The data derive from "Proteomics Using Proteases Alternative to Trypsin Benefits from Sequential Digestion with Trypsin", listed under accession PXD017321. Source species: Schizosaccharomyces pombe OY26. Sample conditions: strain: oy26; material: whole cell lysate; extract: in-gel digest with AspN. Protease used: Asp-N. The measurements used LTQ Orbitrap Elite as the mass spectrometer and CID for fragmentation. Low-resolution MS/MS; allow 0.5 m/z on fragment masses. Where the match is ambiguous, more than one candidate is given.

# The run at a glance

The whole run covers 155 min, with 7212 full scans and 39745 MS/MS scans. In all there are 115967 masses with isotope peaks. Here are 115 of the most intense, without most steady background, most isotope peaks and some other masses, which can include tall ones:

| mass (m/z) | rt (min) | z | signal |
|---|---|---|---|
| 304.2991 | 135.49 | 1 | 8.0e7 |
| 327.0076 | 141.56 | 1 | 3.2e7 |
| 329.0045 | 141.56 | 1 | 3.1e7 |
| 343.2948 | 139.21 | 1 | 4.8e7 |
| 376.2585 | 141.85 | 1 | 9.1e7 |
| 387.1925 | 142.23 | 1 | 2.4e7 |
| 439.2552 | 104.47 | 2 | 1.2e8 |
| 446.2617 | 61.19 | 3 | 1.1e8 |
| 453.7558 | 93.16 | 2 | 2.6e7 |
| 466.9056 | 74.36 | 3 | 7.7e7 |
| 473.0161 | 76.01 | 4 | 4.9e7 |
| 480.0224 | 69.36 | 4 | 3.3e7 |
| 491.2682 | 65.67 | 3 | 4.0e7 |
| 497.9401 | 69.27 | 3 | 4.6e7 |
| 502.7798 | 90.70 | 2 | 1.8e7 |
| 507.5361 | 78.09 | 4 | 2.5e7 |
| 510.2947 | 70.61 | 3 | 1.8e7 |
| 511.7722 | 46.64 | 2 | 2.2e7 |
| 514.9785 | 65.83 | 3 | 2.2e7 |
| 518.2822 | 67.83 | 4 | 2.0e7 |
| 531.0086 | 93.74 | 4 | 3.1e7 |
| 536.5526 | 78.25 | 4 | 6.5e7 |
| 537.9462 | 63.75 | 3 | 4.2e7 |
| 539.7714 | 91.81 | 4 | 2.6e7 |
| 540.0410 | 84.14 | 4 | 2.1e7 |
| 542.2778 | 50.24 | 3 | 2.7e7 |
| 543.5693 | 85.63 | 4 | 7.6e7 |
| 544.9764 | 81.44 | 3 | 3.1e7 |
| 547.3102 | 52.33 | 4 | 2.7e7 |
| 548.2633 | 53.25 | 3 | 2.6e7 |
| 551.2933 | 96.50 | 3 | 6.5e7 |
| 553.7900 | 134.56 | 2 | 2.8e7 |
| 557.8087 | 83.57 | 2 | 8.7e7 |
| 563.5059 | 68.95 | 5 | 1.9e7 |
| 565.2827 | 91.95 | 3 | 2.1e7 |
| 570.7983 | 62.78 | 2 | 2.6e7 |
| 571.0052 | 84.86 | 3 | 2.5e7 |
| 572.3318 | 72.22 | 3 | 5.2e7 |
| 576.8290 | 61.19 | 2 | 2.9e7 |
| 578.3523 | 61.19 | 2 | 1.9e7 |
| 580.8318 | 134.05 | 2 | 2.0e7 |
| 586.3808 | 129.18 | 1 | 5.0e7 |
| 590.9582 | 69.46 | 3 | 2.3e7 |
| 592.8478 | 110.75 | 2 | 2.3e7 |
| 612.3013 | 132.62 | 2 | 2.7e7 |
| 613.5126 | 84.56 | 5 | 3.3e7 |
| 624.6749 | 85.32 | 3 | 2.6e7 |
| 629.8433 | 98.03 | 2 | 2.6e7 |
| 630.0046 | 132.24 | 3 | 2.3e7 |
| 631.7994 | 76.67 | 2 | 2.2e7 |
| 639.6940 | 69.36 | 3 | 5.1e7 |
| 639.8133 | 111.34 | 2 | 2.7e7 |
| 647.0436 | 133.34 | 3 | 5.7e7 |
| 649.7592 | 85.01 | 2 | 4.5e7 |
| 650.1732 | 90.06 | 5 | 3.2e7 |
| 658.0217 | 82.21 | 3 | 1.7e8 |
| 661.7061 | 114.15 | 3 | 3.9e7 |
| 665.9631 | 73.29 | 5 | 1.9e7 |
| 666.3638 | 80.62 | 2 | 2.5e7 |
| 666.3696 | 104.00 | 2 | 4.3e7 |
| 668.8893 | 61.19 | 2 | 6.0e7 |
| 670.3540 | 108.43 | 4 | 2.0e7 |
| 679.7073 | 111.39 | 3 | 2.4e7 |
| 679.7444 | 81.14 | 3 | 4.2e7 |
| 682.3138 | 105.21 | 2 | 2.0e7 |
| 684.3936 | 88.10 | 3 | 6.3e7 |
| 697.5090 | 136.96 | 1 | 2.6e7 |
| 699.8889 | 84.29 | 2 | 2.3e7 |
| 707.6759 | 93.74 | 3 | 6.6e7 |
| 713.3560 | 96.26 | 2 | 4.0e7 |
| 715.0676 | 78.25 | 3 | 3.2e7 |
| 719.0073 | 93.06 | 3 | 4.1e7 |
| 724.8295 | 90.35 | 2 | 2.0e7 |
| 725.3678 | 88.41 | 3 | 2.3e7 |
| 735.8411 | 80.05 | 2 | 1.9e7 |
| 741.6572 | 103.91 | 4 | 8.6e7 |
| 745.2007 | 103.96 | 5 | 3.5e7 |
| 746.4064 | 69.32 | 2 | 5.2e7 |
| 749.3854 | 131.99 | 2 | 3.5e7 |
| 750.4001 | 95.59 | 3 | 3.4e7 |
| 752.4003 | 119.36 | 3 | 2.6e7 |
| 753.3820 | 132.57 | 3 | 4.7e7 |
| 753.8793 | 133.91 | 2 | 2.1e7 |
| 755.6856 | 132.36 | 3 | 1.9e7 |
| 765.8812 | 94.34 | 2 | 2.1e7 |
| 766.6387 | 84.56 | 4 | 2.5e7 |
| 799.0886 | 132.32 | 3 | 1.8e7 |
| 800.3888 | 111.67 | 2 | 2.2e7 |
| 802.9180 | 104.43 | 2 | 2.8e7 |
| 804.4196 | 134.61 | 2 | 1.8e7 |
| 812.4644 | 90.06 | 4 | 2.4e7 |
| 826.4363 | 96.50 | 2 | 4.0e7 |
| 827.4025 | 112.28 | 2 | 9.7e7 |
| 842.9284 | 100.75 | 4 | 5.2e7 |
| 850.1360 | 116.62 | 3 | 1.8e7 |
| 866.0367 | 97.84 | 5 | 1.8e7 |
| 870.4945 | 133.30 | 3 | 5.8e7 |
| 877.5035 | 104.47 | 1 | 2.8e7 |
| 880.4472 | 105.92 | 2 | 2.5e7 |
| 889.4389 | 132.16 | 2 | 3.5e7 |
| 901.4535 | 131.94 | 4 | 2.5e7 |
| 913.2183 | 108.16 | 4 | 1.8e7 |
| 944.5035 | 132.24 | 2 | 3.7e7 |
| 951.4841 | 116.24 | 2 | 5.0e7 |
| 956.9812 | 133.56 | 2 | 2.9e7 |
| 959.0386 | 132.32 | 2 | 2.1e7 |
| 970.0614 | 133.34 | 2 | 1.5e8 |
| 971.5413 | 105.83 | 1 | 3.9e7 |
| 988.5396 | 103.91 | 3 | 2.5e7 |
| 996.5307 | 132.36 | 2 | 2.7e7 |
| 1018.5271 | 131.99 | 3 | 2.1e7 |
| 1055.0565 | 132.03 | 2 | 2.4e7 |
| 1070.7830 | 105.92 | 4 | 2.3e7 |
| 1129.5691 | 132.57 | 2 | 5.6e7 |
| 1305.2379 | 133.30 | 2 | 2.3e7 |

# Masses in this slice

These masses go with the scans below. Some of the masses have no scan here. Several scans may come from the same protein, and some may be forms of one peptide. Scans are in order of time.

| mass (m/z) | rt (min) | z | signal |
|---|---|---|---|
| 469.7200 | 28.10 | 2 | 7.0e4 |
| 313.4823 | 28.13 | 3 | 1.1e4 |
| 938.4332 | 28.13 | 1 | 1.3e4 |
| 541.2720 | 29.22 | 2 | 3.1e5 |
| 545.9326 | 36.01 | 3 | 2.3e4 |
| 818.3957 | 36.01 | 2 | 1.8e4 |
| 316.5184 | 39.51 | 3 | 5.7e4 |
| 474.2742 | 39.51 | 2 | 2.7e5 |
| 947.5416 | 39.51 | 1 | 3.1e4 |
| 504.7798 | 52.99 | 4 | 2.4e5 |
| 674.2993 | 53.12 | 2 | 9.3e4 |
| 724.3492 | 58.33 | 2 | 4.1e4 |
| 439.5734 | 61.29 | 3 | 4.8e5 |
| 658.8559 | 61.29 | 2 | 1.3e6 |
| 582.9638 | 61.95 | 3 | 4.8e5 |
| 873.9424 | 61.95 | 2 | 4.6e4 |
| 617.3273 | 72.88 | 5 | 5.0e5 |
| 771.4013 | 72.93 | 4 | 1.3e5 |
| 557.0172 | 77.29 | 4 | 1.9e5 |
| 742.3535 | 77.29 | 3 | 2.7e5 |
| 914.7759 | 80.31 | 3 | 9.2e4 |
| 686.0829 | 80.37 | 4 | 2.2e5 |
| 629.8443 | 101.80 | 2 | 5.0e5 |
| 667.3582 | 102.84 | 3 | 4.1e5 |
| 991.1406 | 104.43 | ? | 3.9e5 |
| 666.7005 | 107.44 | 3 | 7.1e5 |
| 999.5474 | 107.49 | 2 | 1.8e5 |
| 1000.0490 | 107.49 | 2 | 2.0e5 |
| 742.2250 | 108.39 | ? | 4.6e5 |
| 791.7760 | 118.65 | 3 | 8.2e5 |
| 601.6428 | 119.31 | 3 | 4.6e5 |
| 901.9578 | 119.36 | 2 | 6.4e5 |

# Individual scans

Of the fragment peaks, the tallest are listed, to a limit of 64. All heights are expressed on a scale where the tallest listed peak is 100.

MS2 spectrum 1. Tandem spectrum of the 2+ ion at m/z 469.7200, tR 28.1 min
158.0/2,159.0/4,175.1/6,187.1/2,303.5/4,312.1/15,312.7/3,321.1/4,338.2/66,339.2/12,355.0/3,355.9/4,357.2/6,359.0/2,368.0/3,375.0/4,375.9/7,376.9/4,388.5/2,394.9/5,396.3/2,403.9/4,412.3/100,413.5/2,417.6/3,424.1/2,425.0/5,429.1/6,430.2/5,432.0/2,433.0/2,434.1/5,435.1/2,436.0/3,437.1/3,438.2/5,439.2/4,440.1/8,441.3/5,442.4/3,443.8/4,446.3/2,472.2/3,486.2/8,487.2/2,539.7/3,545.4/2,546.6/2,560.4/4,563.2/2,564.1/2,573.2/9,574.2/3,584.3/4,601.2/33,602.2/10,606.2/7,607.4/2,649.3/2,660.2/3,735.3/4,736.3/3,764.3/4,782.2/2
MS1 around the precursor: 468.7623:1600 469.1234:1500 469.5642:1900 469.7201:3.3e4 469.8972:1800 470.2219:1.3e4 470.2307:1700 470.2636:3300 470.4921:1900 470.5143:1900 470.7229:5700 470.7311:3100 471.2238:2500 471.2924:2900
ID: DAEREYR
Chance of being right: 95%
Protein: Vesicular-fusion protein sec18 (sec18, Q9P7Q4)
Peak labels: y6^2+ 412.3, y2 338.2, b5 601.2, y4^2+ 312.1, b5 13C 602.2, a5 573.2, y1 175.1, b5-17 584.3, a2 159.0, b6 764.3, y2-17 321.1, y5-17 735.3, b4 472.2, b2 187.1

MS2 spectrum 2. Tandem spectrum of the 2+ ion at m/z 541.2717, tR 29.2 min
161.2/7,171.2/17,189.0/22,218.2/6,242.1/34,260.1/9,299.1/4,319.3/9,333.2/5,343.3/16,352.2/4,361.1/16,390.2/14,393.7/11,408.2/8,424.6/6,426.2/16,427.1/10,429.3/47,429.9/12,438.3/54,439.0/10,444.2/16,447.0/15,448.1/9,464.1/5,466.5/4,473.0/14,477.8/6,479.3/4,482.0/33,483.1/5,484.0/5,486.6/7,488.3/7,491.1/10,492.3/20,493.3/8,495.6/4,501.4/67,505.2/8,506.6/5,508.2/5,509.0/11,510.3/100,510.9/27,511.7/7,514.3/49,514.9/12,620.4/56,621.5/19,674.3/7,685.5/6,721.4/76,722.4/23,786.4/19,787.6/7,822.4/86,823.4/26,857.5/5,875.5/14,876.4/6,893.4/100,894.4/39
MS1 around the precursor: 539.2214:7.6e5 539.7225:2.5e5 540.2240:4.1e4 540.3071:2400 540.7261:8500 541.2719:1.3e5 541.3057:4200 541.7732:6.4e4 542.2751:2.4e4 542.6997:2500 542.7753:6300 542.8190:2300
ID: TSATTTEATAK
Chance of being right: 99%
Protein: Methionine aminopeptidase 2 (fma2, O60085)
Peak labels: y9 893.4, y8 822.4, y7 721.4, y6 620.4, y9 13C 894.4, b3-18 242.1, y8 13C 823.4, y7 13C 722.4, b2 189.0, y6 13C 621.5, b2-18 171.2, b5-18 444.2, b4 361.1, y9-18 875.5, y4 390.2, b3 260.1, a2 161.2, b7-18 674.3, y2 218.2, a4 333.2

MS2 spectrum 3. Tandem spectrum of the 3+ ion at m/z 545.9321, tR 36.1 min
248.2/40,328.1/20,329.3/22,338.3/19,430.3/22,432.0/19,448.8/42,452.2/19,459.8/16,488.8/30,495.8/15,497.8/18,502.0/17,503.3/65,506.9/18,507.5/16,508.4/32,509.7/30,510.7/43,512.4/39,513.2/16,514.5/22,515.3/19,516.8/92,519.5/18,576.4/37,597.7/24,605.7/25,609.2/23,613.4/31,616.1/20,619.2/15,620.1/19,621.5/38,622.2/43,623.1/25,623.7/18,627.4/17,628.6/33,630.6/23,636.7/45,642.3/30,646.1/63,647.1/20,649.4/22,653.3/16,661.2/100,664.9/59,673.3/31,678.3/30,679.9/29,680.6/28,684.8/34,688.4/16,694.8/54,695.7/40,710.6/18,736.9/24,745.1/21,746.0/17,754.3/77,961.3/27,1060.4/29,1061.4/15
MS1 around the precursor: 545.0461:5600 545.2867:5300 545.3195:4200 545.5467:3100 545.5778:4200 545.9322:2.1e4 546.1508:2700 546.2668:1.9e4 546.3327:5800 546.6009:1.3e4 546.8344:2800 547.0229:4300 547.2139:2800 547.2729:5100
ID: [+42.0106]-SSESRENEVKAETK
Chance of being right: 99%
Protein: SWR1 complex bromodomain subunit bdf1 (bdf1, Q9Y7N0)
Peak labels: y13^2+ 754.3, y11^2+ 646.1, b12^2+ 694.8, y2 248.2, y5 576.4, b9 1060.4, b8 961.3, b11^2+ 630.6, y4-18 430.3, b3-18 328.1, y6^2+ 338.3, y12^2+ 710.6, y8^2+ 459.8, b9 13C 1061.4

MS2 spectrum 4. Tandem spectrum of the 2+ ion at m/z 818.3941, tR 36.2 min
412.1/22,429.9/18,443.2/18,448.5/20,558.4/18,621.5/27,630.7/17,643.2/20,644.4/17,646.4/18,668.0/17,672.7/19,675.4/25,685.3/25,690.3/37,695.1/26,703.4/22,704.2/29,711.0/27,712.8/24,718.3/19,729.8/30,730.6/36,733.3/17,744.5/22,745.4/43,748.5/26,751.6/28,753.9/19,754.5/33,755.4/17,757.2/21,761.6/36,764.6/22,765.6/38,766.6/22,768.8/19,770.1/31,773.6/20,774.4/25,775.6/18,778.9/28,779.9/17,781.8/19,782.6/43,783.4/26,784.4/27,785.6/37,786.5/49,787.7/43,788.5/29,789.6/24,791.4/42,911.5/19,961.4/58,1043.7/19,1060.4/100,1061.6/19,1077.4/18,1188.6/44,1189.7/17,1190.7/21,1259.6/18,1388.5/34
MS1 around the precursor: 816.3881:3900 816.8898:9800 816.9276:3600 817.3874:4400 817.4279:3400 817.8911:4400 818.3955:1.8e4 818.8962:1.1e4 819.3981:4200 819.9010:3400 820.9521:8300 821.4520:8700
Same neutral mass as scan 3, at another charge and at about the same time. The peaks in common include scan 3's b8, b9 and y13^2+.
ID: [+42.0106]-SSESRENEVKAETK
Chance of being right: 99%
Protein: SWR1 complex bromodomain subunit bdf1 (bdf1, Q9Y7N0)
Peak labels: b9 1060.4, b8 961.4, b10 1188.6, b13^2+ 745.4, a6 690.3, b12 1388.5, y6 675.4, y4 448.5, b6 718.3, y13^2+ 753.9, y5-18 558.4, b11 1259.6, b10 13C 1189.7

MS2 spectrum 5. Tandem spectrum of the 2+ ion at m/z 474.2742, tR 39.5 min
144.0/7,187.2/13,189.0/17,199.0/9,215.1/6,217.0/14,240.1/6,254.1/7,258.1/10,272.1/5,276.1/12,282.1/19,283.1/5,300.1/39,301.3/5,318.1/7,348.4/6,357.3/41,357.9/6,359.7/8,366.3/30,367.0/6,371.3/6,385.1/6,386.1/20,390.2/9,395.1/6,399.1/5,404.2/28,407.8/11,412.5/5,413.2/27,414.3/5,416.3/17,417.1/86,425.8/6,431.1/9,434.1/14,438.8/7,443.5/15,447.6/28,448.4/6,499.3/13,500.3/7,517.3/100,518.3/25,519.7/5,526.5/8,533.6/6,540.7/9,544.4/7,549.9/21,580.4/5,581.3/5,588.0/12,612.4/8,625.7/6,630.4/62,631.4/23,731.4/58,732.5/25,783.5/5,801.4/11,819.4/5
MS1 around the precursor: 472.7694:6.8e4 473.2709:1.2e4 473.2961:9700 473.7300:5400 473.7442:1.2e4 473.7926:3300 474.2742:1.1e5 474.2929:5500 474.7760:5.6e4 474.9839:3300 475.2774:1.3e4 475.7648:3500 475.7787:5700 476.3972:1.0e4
ID: DTTILKEK
Chance of being right: 99%
Protein: Methionine aminopeptidase 2 (fma2, O60085)
Peak labels: y4 517.3, y7^2+ 417.1, y5 630.4, y6 731.4, y6-18^2+ 357.3, b3-18 300.1, y6^2+ 366.3, y3 404.2, b4-18 413.2, y4 13C 518.3, y6 13C 732.5, y5 13C 631.4, a2 189.0, b2 217.0, y4-18 499.3, y2 276.1, b7 801.4, y2-18 258.1, b2-18 199.0, b4 431.1, y5-18 612.4, b3 318.1, b5 544.4, b7-18 783.5, b4-18 13C 414.3

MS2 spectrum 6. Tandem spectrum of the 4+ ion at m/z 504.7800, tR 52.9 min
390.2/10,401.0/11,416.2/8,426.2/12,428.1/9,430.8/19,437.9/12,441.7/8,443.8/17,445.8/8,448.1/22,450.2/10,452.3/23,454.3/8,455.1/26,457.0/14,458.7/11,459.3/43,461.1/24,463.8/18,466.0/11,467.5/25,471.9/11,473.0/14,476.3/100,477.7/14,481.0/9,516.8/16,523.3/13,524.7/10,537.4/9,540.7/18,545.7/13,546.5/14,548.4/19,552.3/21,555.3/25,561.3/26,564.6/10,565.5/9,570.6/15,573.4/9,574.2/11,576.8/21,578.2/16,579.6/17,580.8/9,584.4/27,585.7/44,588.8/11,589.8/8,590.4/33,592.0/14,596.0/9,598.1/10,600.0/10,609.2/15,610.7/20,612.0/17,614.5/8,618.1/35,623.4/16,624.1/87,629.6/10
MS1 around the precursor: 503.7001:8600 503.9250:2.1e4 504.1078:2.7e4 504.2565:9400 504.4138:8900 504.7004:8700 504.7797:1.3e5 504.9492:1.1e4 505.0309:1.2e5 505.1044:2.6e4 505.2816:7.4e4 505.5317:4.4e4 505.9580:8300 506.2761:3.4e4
ID: DVRRPSGPFRIVKATSTE
Chance of being right: 45%
Protein: Vesicular-fusion protein sec18 (sec18, Q9P7Q4), if the peptide is right
Peak labels: b16^3+ 590.4

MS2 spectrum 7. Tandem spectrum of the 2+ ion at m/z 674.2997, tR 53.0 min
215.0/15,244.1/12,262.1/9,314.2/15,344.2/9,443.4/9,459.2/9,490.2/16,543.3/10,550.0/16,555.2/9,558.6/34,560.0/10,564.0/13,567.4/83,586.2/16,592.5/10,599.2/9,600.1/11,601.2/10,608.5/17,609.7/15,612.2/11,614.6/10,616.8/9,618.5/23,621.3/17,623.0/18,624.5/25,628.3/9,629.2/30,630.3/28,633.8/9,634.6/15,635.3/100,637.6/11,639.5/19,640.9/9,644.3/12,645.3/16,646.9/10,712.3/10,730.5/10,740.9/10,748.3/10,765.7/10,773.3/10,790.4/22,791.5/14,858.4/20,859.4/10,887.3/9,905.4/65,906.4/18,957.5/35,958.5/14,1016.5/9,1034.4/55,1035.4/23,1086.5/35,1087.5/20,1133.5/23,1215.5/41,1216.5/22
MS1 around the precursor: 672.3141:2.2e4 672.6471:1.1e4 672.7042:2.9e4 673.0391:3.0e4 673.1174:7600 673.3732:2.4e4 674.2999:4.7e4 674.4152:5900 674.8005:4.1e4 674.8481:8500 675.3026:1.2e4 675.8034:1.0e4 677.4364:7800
ID: DVVEDDGKVEEN
Chance of being right: 99%
Protein: Methionine aminopeptidase 2 (fma2, O60085)
Peak labels: y10^2+ 567.4, y8 905.4, y9 1034.4, b11 1215.5, b10 1086.5, b9 957.5, y9 13C 1035.4, y10 1133.5, b11 13C 1216.5, y7 790.4, b8 858.4, b10 13C 1087.5, y8 13C 906.4, y4 490.2, a6 645.3, b2 215.0, b3 314.2, b9 13C 958.5, y7 13C 791.5, y2-18 244.1, y7-17 773.3, b8 13C 859.4, b7-18 712.3, y8-18 887.3, y2 262.1, y11^2+ 616.8

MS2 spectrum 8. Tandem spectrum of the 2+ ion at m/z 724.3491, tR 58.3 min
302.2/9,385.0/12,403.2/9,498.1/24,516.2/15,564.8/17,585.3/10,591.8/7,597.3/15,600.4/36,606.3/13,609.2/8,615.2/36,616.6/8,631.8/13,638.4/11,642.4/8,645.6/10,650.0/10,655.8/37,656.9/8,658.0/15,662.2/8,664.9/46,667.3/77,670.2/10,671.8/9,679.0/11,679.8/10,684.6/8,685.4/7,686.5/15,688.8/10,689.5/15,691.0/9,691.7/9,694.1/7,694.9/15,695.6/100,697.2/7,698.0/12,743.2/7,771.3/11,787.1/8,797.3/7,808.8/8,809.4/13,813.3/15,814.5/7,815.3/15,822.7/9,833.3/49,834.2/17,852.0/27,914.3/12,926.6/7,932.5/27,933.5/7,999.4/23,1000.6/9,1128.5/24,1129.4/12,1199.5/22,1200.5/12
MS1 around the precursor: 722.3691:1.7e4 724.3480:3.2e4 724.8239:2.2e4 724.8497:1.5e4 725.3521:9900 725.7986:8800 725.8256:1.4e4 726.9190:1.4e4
ID: DDATLVKQQEAET
Chance of being right: 99%
Protein: SWR1 complex bromodomain subunit bdf1 (bdf1, Q9Y7N0)
Peak labels: y12^2+ 667.3, y7 833.3, b12^2+ 664.9, b6 615.2, b11^2+ or y11-18^2+ 600.4, y8 932.5, b10 1128.5, b5-18 498.1, b9 999.4, b11 1199.5, b10^2+ or y10-18^2+ 564.8, y7 13C 834.2, b6-18 597.3, y7-18 815.3, b5 516.2, b4-18 385.0, b11 13C 1200.5, b10 13C 1129.4, b4 403.2, b9 13C 1000.6, y8 13C 933.5, b7 743.2

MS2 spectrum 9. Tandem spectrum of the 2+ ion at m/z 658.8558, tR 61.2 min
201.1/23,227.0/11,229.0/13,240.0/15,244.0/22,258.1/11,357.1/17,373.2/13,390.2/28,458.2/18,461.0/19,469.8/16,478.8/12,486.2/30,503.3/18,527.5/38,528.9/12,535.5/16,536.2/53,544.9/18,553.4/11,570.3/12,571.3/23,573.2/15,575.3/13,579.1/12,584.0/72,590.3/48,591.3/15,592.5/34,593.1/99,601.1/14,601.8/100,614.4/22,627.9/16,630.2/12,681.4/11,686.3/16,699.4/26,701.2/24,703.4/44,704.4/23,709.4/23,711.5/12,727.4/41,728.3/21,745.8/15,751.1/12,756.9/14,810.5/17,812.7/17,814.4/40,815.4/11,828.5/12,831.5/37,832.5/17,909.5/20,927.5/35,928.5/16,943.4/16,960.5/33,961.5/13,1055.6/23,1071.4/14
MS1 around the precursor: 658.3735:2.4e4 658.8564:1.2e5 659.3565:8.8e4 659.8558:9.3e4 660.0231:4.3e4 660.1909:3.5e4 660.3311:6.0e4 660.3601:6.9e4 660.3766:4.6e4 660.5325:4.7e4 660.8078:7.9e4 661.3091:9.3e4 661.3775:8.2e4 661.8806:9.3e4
ID: DLQEKLSLKEN
Chance of being right: 99%
Protein: Methionine aminopeptidase 2 (fma2, O60085)
Peak labels: y10^2+ 601.8, y5 590.3, y6 703.4, b6 727.4, b7 814.4, y7 831.5, b8 927.5, y8 960.5, b4 486.2, y3 390.2, b6-18 709.4, y6 13C 704.4, b9 1055.6, a2 201.1, y2-18 244.0, b5 614.4, b6 13C 728.3, b8-18 909.5, y4 503.3, a4 458.2, y9^2+ 544.9, y7 13C 832.5, b3 357.1, y6-17 686.3, b8 13C 928.5, y5 13C 591.3, y5-17 573.2, y8 13C 961.5, b2 229.0, y3-17 373.2, b7 13C 815.4

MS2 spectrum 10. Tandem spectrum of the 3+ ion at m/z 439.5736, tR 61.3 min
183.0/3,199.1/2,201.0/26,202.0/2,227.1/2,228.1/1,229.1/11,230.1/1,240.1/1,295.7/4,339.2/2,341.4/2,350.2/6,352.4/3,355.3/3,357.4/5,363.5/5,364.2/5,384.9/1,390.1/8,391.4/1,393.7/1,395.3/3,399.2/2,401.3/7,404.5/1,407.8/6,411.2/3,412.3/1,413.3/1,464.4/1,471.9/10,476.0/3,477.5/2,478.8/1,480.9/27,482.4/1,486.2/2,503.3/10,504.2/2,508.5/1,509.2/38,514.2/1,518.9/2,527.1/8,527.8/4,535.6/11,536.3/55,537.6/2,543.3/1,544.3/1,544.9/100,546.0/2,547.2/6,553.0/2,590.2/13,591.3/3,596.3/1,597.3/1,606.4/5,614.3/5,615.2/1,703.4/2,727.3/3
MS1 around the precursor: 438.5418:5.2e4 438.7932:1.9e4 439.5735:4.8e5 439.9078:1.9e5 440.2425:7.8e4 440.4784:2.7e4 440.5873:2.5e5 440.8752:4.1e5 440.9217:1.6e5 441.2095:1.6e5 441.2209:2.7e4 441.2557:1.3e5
Same neutral mass as scan 9, at another charge and at about the same time. Shared peaks include that scan's b2, b5, b6, y3, y4, y5 and y9^2+.
ID: DLQEKLSLKEN
Chance of being right: 99%
Protein: Methionine aminopeptidase 2 (fma2, O60085)
Peak labels: y9^2+ 544.9, y9-18^2+ or y9-17^2+ 536.3, y8^2+ 480.9, a2 201.0, y5 590.2, b2 229.1, y8-18^2+ 471.9, y4 503.3, y3 390.1, b5 614.3, b6^2+ 364.2, y5^2+ 295.7, y5 13C 591.3, b6 727.3, y4 13C 504.2, b5 13C 615.2

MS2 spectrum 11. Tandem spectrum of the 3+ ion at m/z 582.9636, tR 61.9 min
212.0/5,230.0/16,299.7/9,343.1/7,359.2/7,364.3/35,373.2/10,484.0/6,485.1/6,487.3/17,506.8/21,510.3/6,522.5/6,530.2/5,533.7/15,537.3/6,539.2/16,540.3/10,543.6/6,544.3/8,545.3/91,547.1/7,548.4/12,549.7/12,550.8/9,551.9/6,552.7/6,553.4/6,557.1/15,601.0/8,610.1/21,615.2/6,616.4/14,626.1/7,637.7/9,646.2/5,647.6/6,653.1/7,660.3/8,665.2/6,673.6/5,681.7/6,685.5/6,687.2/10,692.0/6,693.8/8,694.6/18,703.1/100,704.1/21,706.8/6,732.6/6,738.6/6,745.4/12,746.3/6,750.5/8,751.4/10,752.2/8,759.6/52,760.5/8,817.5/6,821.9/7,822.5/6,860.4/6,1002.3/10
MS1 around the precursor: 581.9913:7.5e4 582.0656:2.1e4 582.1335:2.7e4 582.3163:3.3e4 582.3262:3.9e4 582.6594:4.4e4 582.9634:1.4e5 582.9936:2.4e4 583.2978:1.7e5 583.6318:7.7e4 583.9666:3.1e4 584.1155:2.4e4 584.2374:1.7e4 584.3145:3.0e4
ID: DNLWRTTDEEKRAL
Chance of being right: 99%
Protein: Methionine aminopeptidase 2 (fma2, O60085)
Peak labels: y11^2+ 703.1, y12^2+ 759.6, y10^2+ 610.1, y12^3+ 506.8, y4 487.3, b2 230.0, y5 616.4, y6 745.4, y6^2+ 373.2, b8 1002.3, y12-18^2+ 750.5, y3 359.2, b3 343.1, b5 685.5, y7 860.4, y6 13C 746.3

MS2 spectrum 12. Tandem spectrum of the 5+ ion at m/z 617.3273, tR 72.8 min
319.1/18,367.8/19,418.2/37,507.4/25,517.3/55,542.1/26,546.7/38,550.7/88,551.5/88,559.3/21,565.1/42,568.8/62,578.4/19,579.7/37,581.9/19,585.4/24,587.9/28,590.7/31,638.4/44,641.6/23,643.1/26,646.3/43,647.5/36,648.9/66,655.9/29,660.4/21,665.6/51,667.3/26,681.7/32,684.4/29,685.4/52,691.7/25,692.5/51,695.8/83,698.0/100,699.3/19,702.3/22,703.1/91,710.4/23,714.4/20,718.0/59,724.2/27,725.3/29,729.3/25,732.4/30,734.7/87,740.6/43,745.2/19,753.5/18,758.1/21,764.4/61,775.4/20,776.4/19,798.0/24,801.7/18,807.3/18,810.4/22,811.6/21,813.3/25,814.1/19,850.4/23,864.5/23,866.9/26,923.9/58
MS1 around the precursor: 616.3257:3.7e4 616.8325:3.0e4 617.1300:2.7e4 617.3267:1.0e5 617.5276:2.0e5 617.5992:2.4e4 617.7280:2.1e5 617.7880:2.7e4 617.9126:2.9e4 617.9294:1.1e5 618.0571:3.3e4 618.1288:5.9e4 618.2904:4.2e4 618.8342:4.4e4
ID: DIRGSYTAQFEHTIILHPTQKEVVSRG
Chance of being right: 99%
Protein: Methionine aminopeptidase 2 (fma2, O60085)
Peak labels: y18^3+ 698.0, y17^3+ 648.9, b16^2+ 923.9, y5 517.3, y19^3+ 740.6, y6 646.3, y4 418.2, y13^2+ 732.4, b15^2+ 866.9, b8 864.5, b14^2+ 810.4, b7-18 775.4, y3 319.1

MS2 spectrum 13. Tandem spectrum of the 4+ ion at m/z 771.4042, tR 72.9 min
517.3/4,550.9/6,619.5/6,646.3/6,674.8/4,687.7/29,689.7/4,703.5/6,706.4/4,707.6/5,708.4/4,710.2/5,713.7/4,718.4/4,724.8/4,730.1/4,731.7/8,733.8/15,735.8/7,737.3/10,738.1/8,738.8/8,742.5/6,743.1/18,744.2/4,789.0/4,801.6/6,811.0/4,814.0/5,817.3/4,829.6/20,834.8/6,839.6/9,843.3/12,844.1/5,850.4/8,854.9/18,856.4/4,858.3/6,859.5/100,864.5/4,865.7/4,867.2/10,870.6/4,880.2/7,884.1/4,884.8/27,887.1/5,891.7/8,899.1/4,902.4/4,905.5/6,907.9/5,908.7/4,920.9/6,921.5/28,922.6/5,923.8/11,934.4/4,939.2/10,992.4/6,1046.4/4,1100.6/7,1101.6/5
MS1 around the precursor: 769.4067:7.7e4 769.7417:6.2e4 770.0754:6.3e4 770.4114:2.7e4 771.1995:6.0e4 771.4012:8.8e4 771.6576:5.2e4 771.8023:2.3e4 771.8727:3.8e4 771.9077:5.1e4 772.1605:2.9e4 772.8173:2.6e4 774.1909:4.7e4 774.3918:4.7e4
The same neutral mass as scan 12, in a different charge state and at about the same time. Recurring here: scan 12's b8, b15^2+, b16^2+, y5 and y6.
ID: DIRGSYTAQFEHTIILHPTQKEVVSRG
Chance of being right: 90%
Protein: Methionine aminopeptidase 2 (fma2, O60085)
Peak labels: b16^2+ 923.8, b15^2+ 867.2, y15^2+ 839.6, y10 1100.6, y6 646.3, b9 992.4, y10 13C 1101.6, b8 864.5, y8 902.4, y5 517.3

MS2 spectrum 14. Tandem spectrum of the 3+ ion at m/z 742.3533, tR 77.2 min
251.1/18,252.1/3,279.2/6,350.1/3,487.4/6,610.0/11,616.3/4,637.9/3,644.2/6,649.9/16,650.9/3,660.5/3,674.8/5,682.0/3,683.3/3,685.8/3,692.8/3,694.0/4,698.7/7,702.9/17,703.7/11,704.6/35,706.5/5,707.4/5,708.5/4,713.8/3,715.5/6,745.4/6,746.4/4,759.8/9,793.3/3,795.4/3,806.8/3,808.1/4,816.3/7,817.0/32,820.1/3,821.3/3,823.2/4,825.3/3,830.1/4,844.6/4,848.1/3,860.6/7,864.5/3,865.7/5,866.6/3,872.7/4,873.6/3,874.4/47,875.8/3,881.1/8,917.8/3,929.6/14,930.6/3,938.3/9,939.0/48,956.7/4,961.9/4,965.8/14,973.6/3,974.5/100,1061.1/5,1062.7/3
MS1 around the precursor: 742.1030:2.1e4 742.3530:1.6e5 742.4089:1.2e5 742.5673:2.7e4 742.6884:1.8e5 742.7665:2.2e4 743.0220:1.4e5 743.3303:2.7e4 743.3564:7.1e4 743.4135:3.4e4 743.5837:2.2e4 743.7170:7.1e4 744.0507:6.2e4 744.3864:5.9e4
Relative to scan 11, this peptide measures about 478.17 Da heavier. Shared peaks include that scan's y4, y5, y6, y7, y10^2+, y11^2+ and y12^2+. Moved by the same mass: that scan's b3 to 821.3 (b7 here).
ID: DYAEDNLWRTTDEEKRAL
Chance of being right: 99%
Protein: Methionine aminopeptidase 2 (fma2, O60085)
Peak labels: y16^2+ 974.5, y14^2+ 874.4, a2 251.1, y11^2+ 702.9, y16^3+ 649.9, y15-18^2+ 929.6, y10^2+ 610.0, y12^2+ 759.8, y15^2+ 938.3, y7 860.6, y4 487.4, y6 745.4, b2 279.2, y5 616.3, y9 1062.7, b7 821.3

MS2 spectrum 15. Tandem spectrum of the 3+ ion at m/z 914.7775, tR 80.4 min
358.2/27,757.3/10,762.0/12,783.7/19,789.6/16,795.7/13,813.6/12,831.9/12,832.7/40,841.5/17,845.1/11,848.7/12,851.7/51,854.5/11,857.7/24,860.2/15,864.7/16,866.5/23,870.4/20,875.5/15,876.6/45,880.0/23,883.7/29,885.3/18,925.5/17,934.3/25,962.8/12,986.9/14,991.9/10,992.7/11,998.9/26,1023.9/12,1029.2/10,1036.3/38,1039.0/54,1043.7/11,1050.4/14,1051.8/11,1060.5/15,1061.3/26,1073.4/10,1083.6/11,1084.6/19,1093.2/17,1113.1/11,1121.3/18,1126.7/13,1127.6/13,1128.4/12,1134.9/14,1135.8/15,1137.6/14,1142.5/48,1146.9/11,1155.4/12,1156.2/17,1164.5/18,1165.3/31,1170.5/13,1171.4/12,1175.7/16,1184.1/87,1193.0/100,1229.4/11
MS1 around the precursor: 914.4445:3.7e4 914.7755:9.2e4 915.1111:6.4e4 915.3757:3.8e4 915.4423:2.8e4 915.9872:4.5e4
ID: DGLKSGIGFPTGVSLNHC[+57.0215]AAHYTPNAG at M+1
Chance of being right: 80%
Close rivals: DGLKSGIGFPTGVSLN[+0.9840]HC[+57.0215]AAHYTPNAG 10%
Protein: Methionine aminopeptidase 2 (fma2, O60085)
Peak labels, assuming the first: b23^2+ 1193.0, b23-18^2+ or b23-17^2+ 1184.1, b22^2+ 1142.5, y26^3+ or y17-18^2+ 876.6, y20^2+ 1036.3, y4 358.2, y18^2+ 934.3, y17^2+ 885.3, y23^2+ 1164.5, y22^2+ 1121.3, b9 875.5, b21^2+ 1060.5, b11 1073.4

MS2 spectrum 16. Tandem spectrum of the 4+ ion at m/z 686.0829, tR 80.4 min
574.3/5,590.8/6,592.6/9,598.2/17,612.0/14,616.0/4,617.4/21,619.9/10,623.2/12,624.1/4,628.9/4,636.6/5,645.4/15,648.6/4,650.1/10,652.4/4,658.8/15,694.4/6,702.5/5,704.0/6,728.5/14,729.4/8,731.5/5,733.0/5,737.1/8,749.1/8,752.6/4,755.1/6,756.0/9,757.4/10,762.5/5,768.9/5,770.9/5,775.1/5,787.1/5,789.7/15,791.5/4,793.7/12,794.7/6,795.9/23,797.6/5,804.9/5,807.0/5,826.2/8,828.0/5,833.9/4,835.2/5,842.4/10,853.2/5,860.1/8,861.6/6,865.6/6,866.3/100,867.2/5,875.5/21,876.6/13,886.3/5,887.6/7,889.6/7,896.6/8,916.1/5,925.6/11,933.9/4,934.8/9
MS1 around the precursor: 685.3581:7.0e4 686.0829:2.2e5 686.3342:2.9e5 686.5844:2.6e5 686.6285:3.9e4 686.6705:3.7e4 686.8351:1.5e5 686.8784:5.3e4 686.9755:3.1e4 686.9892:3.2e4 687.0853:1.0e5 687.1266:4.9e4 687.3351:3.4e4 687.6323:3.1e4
ID: DGLKSGIGFPTGVSLNHC[+57.0215]AAHYTPNAG
Chance of being right: 90%
Protein: Methionine aminopeptidase 2 (fma2, O60085)
Peak labels: b9 875.5, b14^2+ 658.8, b8 728.5, b9 13C 876.6, y18^3+ 623.2, b8 13C 729.4

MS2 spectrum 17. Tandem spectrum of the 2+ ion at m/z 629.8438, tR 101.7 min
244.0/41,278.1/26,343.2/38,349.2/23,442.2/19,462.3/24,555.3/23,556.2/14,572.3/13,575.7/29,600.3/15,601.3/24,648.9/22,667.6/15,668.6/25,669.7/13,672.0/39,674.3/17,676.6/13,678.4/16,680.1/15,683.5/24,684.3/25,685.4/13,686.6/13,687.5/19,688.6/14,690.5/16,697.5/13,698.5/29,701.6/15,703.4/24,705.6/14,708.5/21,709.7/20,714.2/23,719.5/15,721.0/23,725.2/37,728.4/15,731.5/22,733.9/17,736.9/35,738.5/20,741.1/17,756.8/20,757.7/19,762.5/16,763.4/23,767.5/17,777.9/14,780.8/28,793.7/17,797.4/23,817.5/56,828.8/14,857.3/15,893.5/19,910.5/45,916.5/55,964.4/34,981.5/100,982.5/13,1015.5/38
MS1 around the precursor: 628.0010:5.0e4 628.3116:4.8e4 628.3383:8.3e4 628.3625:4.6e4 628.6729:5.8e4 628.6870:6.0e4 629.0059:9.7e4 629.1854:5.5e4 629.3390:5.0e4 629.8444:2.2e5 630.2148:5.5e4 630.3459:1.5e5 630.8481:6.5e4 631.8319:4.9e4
ID: DQVVNQLLAKM
Chance of being right: 99%
Protein: Vesicular-fusion protein sec18 (sec18, Q9P7Q4)
Peak labels: b9 981.5, y7 817.5, y8 916.5, b8 910.5, b2 244.0, y9 1015.5, b3 343.2, y2 278.1, b6 684.3, y6 703.4, y4 462.3, y3 349.2, b7 797.4, b8-17 893.5, b4 442.2, b9 13C 982.5, y10^2+ 572.3, b6 13C 685.4

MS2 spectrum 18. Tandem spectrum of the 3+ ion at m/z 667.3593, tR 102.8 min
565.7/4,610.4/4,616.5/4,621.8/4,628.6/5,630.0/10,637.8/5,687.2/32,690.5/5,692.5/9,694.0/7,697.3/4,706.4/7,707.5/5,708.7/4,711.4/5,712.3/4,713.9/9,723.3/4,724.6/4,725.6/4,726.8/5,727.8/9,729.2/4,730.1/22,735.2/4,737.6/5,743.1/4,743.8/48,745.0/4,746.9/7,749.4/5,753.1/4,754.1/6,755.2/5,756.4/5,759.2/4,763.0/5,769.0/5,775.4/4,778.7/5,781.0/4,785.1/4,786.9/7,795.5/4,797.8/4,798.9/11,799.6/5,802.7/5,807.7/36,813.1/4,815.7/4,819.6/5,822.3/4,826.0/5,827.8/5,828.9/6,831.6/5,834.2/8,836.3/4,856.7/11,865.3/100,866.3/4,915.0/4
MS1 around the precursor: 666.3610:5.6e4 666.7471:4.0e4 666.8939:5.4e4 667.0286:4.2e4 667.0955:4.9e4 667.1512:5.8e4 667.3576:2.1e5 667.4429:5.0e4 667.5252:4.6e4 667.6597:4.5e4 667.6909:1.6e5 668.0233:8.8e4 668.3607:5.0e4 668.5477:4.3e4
ID: DGVDQLNNILVIGMTNRK
Chance of being right: 90%
Protein: Vesicular-fusion protein sec18 (sec18, Q9P7Q4)
Peak labels: y15^2+ 865.3, y13^2+ 743.8, y14^2+ 807.7, y12^2+ 687.2, y14-17^2+ or y14-18^2+ 798.9, y11^2+ 630.0, y6 706.4

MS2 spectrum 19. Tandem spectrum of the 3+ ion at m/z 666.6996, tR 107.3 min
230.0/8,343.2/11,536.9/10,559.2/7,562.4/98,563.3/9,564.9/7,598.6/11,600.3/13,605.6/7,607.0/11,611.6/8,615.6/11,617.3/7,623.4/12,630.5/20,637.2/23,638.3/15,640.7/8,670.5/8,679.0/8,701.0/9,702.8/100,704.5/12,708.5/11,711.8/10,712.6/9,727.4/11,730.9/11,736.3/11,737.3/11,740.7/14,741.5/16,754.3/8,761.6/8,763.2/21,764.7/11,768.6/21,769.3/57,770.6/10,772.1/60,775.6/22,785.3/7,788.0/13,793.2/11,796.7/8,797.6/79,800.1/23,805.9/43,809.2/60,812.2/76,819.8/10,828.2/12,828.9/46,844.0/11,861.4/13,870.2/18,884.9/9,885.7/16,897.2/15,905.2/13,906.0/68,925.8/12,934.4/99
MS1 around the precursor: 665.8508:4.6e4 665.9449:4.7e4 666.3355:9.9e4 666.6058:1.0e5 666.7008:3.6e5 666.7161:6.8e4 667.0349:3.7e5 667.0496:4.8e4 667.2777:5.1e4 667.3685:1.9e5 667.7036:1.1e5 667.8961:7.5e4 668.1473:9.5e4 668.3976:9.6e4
ID: DNLLAAVKAATNKGIEEAGI
Chance of being right: 99%
Protein: Methionine aminopeptidase 2 (fma2, O60085)
Peak labels: b19^2+ 934.4, y16^2+ 772.1, y17^2+ 828.9, b16^2+ 805.9, b17^2+ 870.2, y15^2+ 736.3, b3 343.2, y18^2+ 884.9, y14^2+ 701.0, b2 230.0, y7-18 670.5

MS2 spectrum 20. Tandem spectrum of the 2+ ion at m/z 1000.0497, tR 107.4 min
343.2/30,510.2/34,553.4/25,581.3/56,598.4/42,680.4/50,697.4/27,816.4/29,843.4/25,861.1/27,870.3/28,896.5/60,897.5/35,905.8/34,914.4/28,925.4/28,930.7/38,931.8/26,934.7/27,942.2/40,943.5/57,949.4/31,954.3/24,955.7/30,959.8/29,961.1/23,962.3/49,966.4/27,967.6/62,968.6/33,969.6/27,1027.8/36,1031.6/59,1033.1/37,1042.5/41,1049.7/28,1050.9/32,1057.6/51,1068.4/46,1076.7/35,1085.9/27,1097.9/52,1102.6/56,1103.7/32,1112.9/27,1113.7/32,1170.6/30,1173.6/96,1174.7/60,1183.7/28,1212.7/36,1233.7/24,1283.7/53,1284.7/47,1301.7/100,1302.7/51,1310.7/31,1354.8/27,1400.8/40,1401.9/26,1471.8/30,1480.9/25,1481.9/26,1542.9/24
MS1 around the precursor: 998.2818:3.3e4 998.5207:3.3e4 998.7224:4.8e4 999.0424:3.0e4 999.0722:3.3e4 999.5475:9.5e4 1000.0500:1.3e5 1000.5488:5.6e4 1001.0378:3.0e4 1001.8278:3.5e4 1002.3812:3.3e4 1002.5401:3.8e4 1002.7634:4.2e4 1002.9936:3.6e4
ID: DNLLAAVKAATNKGIEEAGI at M+1
Chance of being right: 99%
Protein: Methionine aminopeptidase 2 (fma2, O60085)
Peak labels: y13 1301.7, y12 1173.6, b10 967.6, b9 896.5, y12 13C 1174.7, y10 1031.6, b6-17 581.3, y11 1102.6, y13 13C 1302.7, b7-17 680.4, b6 598.4, y19^2+ 942.2, y14 1400.8, b9 13C 897.5, b5-17 510.2, b10 13C 968.6, y11 13C 1103.7, b13 1310.7, b3 343.2, y15 1471.8, y8 816.4, b7 697.4, y14 13C 1401.9, b15 13C 1481.9, b15 1480.9, y16 1542.9

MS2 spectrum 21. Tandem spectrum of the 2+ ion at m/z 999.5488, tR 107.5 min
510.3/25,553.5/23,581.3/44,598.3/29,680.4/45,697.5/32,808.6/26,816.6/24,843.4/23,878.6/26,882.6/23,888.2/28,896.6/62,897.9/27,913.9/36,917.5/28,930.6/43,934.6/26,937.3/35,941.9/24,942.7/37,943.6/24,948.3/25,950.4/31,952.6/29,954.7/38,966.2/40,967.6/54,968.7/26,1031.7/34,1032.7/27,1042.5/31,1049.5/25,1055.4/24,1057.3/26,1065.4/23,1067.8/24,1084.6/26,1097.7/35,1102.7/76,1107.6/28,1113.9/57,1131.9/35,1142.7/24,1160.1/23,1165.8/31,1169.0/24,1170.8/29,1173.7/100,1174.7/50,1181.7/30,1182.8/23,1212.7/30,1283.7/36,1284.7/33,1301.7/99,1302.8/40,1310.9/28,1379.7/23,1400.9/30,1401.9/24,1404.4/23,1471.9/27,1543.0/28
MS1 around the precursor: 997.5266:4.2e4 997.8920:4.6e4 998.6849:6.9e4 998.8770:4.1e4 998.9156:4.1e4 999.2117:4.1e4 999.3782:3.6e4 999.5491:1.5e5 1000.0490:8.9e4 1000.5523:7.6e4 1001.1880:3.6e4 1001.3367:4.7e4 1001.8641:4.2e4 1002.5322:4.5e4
ID: DNLLAAVKAATNKGIEEAGI
Chance of being right: 99%
Protein: Methionine aminopeptidase 2 (fma2, O60085)
Peak labels: y12 1173.7, y13 1301.7, y11 1102.7, b9 896.6, b10 967.6, y12 13C 1174.7, b6-17 581.3, y9 930.6, y13 13C 1302.8, y10 1031.7, b7 697.5, y14 1400.9, b6 598.3, y16 1543.0, b13 1310.9, y10 13C 1032.7, y15 1471.9, y11-18 1084.6, b8-17 808.6, b10 13C 968.7, b9-18 878.6, b5-17 510.3, y8 816.6, y14 13C 1401.9, b12 1182.8

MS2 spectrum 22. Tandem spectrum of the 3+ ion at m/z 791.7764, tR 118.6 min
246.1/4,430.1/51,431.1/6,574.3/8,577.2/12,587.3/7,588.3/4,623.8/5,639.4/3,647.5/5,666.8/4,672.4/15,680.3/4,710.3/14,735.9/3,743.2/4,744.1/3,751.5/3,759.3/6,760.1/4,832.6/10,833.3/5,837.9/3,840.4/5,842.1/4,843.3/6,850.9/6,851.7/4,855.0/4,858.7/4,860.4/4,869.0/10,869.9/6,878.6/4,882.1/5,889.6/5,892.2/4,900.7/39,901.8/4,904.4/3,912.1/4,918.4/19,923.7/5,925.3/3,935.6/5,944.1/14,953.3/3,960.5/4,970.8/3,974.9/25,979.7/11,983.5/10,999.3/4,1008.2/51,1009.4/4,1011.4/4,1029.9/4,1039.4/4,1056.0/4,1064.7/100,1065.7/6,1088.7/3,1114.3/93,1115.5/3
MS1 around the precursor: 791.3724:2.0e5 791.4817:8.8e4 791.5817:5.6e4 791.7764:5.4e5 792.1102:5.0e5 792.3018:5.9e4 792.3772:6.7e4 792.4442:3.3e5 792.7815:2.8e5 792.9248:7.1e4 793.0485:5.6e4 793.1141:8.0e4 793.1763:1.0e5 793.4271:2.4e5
ID: DRIGESKYLLALNNLVSAGIVQ
Chance of being right: 99%
Protein: Methionine aminopeptidase 2 (fma2, O60085)
Peak labels: b20^2+ 1064.7, b21^2+ 1114.3, b19^2+ 1008.2, b16^2+ or y9 900.7, b20^3+ 710.3, b17^2+ 944.1, b18^2+ 979.7, y6 574.3, b12^2+ 680.3, y16^2+ 858.7, y2 246.1

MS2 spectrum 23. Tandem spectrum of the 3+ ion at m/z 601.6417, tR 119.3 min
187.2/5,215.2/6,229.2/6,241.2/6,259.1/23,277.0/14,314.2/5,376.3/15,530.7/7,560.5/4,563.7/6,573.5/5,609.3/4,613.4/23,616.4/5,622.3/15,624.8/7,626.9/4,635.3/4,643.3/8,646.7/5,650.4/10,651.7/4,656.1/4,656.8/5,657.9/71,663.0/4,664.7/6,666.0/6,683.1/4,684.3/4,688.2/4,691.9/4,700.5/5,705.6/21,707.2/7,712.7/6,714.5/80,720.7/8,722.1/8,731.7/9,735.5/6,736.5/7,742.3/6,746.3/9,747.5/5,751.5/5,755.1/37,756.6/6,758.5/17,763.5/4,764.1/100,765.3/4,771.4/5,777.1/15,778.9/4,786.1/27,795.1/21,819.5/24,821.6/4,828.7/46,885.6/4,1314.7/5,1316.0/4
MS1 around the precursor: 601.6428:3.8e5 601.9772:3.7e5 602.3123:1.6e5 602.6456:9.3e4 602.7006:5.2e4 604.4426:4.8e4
ID: DVVNTIENTTRALVEE
Chance of being right: 98%
Protein: Methionine aminopeptidase 2 (fma2, O60085)
Peak labels: b14^2+ 764.1, b13^2+ 714.5, b12^2+ 657.9, b15^2+ 828.7, b14-18^2+ 755.1, y14-18^2+ 786.1, b15-18^2+ 819.5, y2-18 259.1, b11-18^2+ 613.4, y14^2+ 795.1, b13-18^2+ 705.6, y3 376.3, b11^2+ 622.3, y2 277.0, b2 215.2, b3 314.2, b12 1314.7, b7 771.4, a2 187.2, y5 560.5

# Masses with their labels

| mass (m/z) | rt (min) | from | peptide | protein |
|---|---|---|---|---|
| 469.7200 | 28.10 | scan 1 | DAEREYR | sec18 |
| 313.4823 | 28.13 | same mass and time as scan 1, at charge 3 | DAEREYR | sec18 |
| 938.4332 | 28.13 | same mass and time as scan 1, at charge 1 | DAEREYR | sec18 |
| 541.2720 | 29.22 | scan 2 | TSATTTEATAK | fma2 |
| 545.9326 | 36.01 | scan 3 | [+42.0106]-SSESRENEVKAETK | bdf1 |
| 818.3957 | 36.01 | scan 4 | [+42.0106]-SSESRENEVKAETK | bdf1 |
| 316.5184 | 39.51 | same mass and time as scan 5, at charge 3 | DTTILKEK | fma2 |
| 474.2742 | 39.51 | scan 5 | DTTILKEK | fma2 |
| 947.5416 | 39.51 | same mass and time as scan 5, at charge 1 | DTTILKEK | fma2 |
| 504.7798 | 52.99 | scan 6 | DVRRPSGPFRIVKATSTE (only a guess) | sec18, if the peptide is right |
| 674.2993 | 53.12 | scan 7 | DVVEDDGKVEEN | fma2 |
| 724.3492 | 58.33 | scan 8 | DDATLVKQQEAET | bdf1 |
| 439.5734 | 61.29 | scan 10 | DLQEKLSLKEN | fma2 |
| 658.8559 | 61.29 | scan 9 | DLQEKLSLKEN | fma2 |
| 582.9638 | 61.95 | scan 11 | DNLWRTTDEEKRAL | fma2 |
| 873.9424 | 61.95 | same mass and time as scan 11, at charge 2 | DNLWRTTDEEKRAL | fma2 |
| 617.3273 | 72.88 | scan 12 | DIRGSYTAQFEHTIILHPTQKEVVSRG | fma2 |
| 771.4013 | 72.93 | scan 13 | DIRGSYTAQFEHTIILHPTQKEVVSRG | fma2 |
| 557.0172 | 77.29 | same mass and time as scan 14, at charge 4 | DYAEDNLWRTTDEEKRAL | fma2 |
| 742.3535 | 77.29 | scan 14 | DYAEDNLWRTTDEEKRAL | fma2 |
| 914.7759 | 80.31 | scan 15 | DGLKSGIGFPTGVSLNHC[+57.0215]AAHYTPNAG at M+1 (uncertain) | fma2 |
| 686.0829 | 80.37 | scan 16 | DGLKSGIGFPTGVSLNHC[+57.0215]AAHYTPNAG | fma2 |
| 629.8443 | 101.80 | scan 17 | DQVVNQLLAKM | sec18 |
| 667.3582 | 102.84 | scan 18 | DGVDQLNNILVIGMTNRK | sec18 |
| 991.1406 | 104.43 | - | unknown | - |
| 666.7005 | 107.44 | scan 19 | DNLLAAVKAATNKGIEEAGI | fma2 |
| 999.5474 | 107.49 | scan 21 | DNLLAAVKAATNKGIEEAGI | fma2 |
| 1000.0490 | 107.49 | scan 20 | DNLLAAVKAATNKGIEEAGI at M+1 | fma2 |
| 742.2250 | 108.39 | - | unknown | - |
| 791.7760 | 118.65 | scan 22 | DRIGESKYLLALNNLVSAGIVQ | fma2 |
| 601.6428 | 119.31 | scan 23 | DVVNTIENTTRALVEE | fma2 |
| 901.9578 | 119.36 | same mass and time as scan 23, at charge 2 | DVVNTIENTTRALVEE | fma2 |

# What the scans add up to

- Scans 1, 17 and 18: 3 peptides of Vesicular-fusion protein sec18 (sec18, Q9P7Q4). These scans cover residues 359-365 and 399-427 of its 792 residues. Scan 6 may belong here too.
- Scans 2, 5, 7, 9, 10, 11, 12, 13, 14, 15, 16, 19, 20, 21, 22 and 23: 11 peptides of Methionine aminopeptidase 2 (fma2, O60085). These scans cover residues 2-35, 89-106, 143-193, 222-241, 369-390 and 397-423 of its 426 residues.
- Scans 3, 4 and 8: 2 peptides of SWR1 complex bromodomain subunit bdf1 (bdf1, Q9Y7N0). These scans cover residues 2-15 and 364-376 of its 578 residues.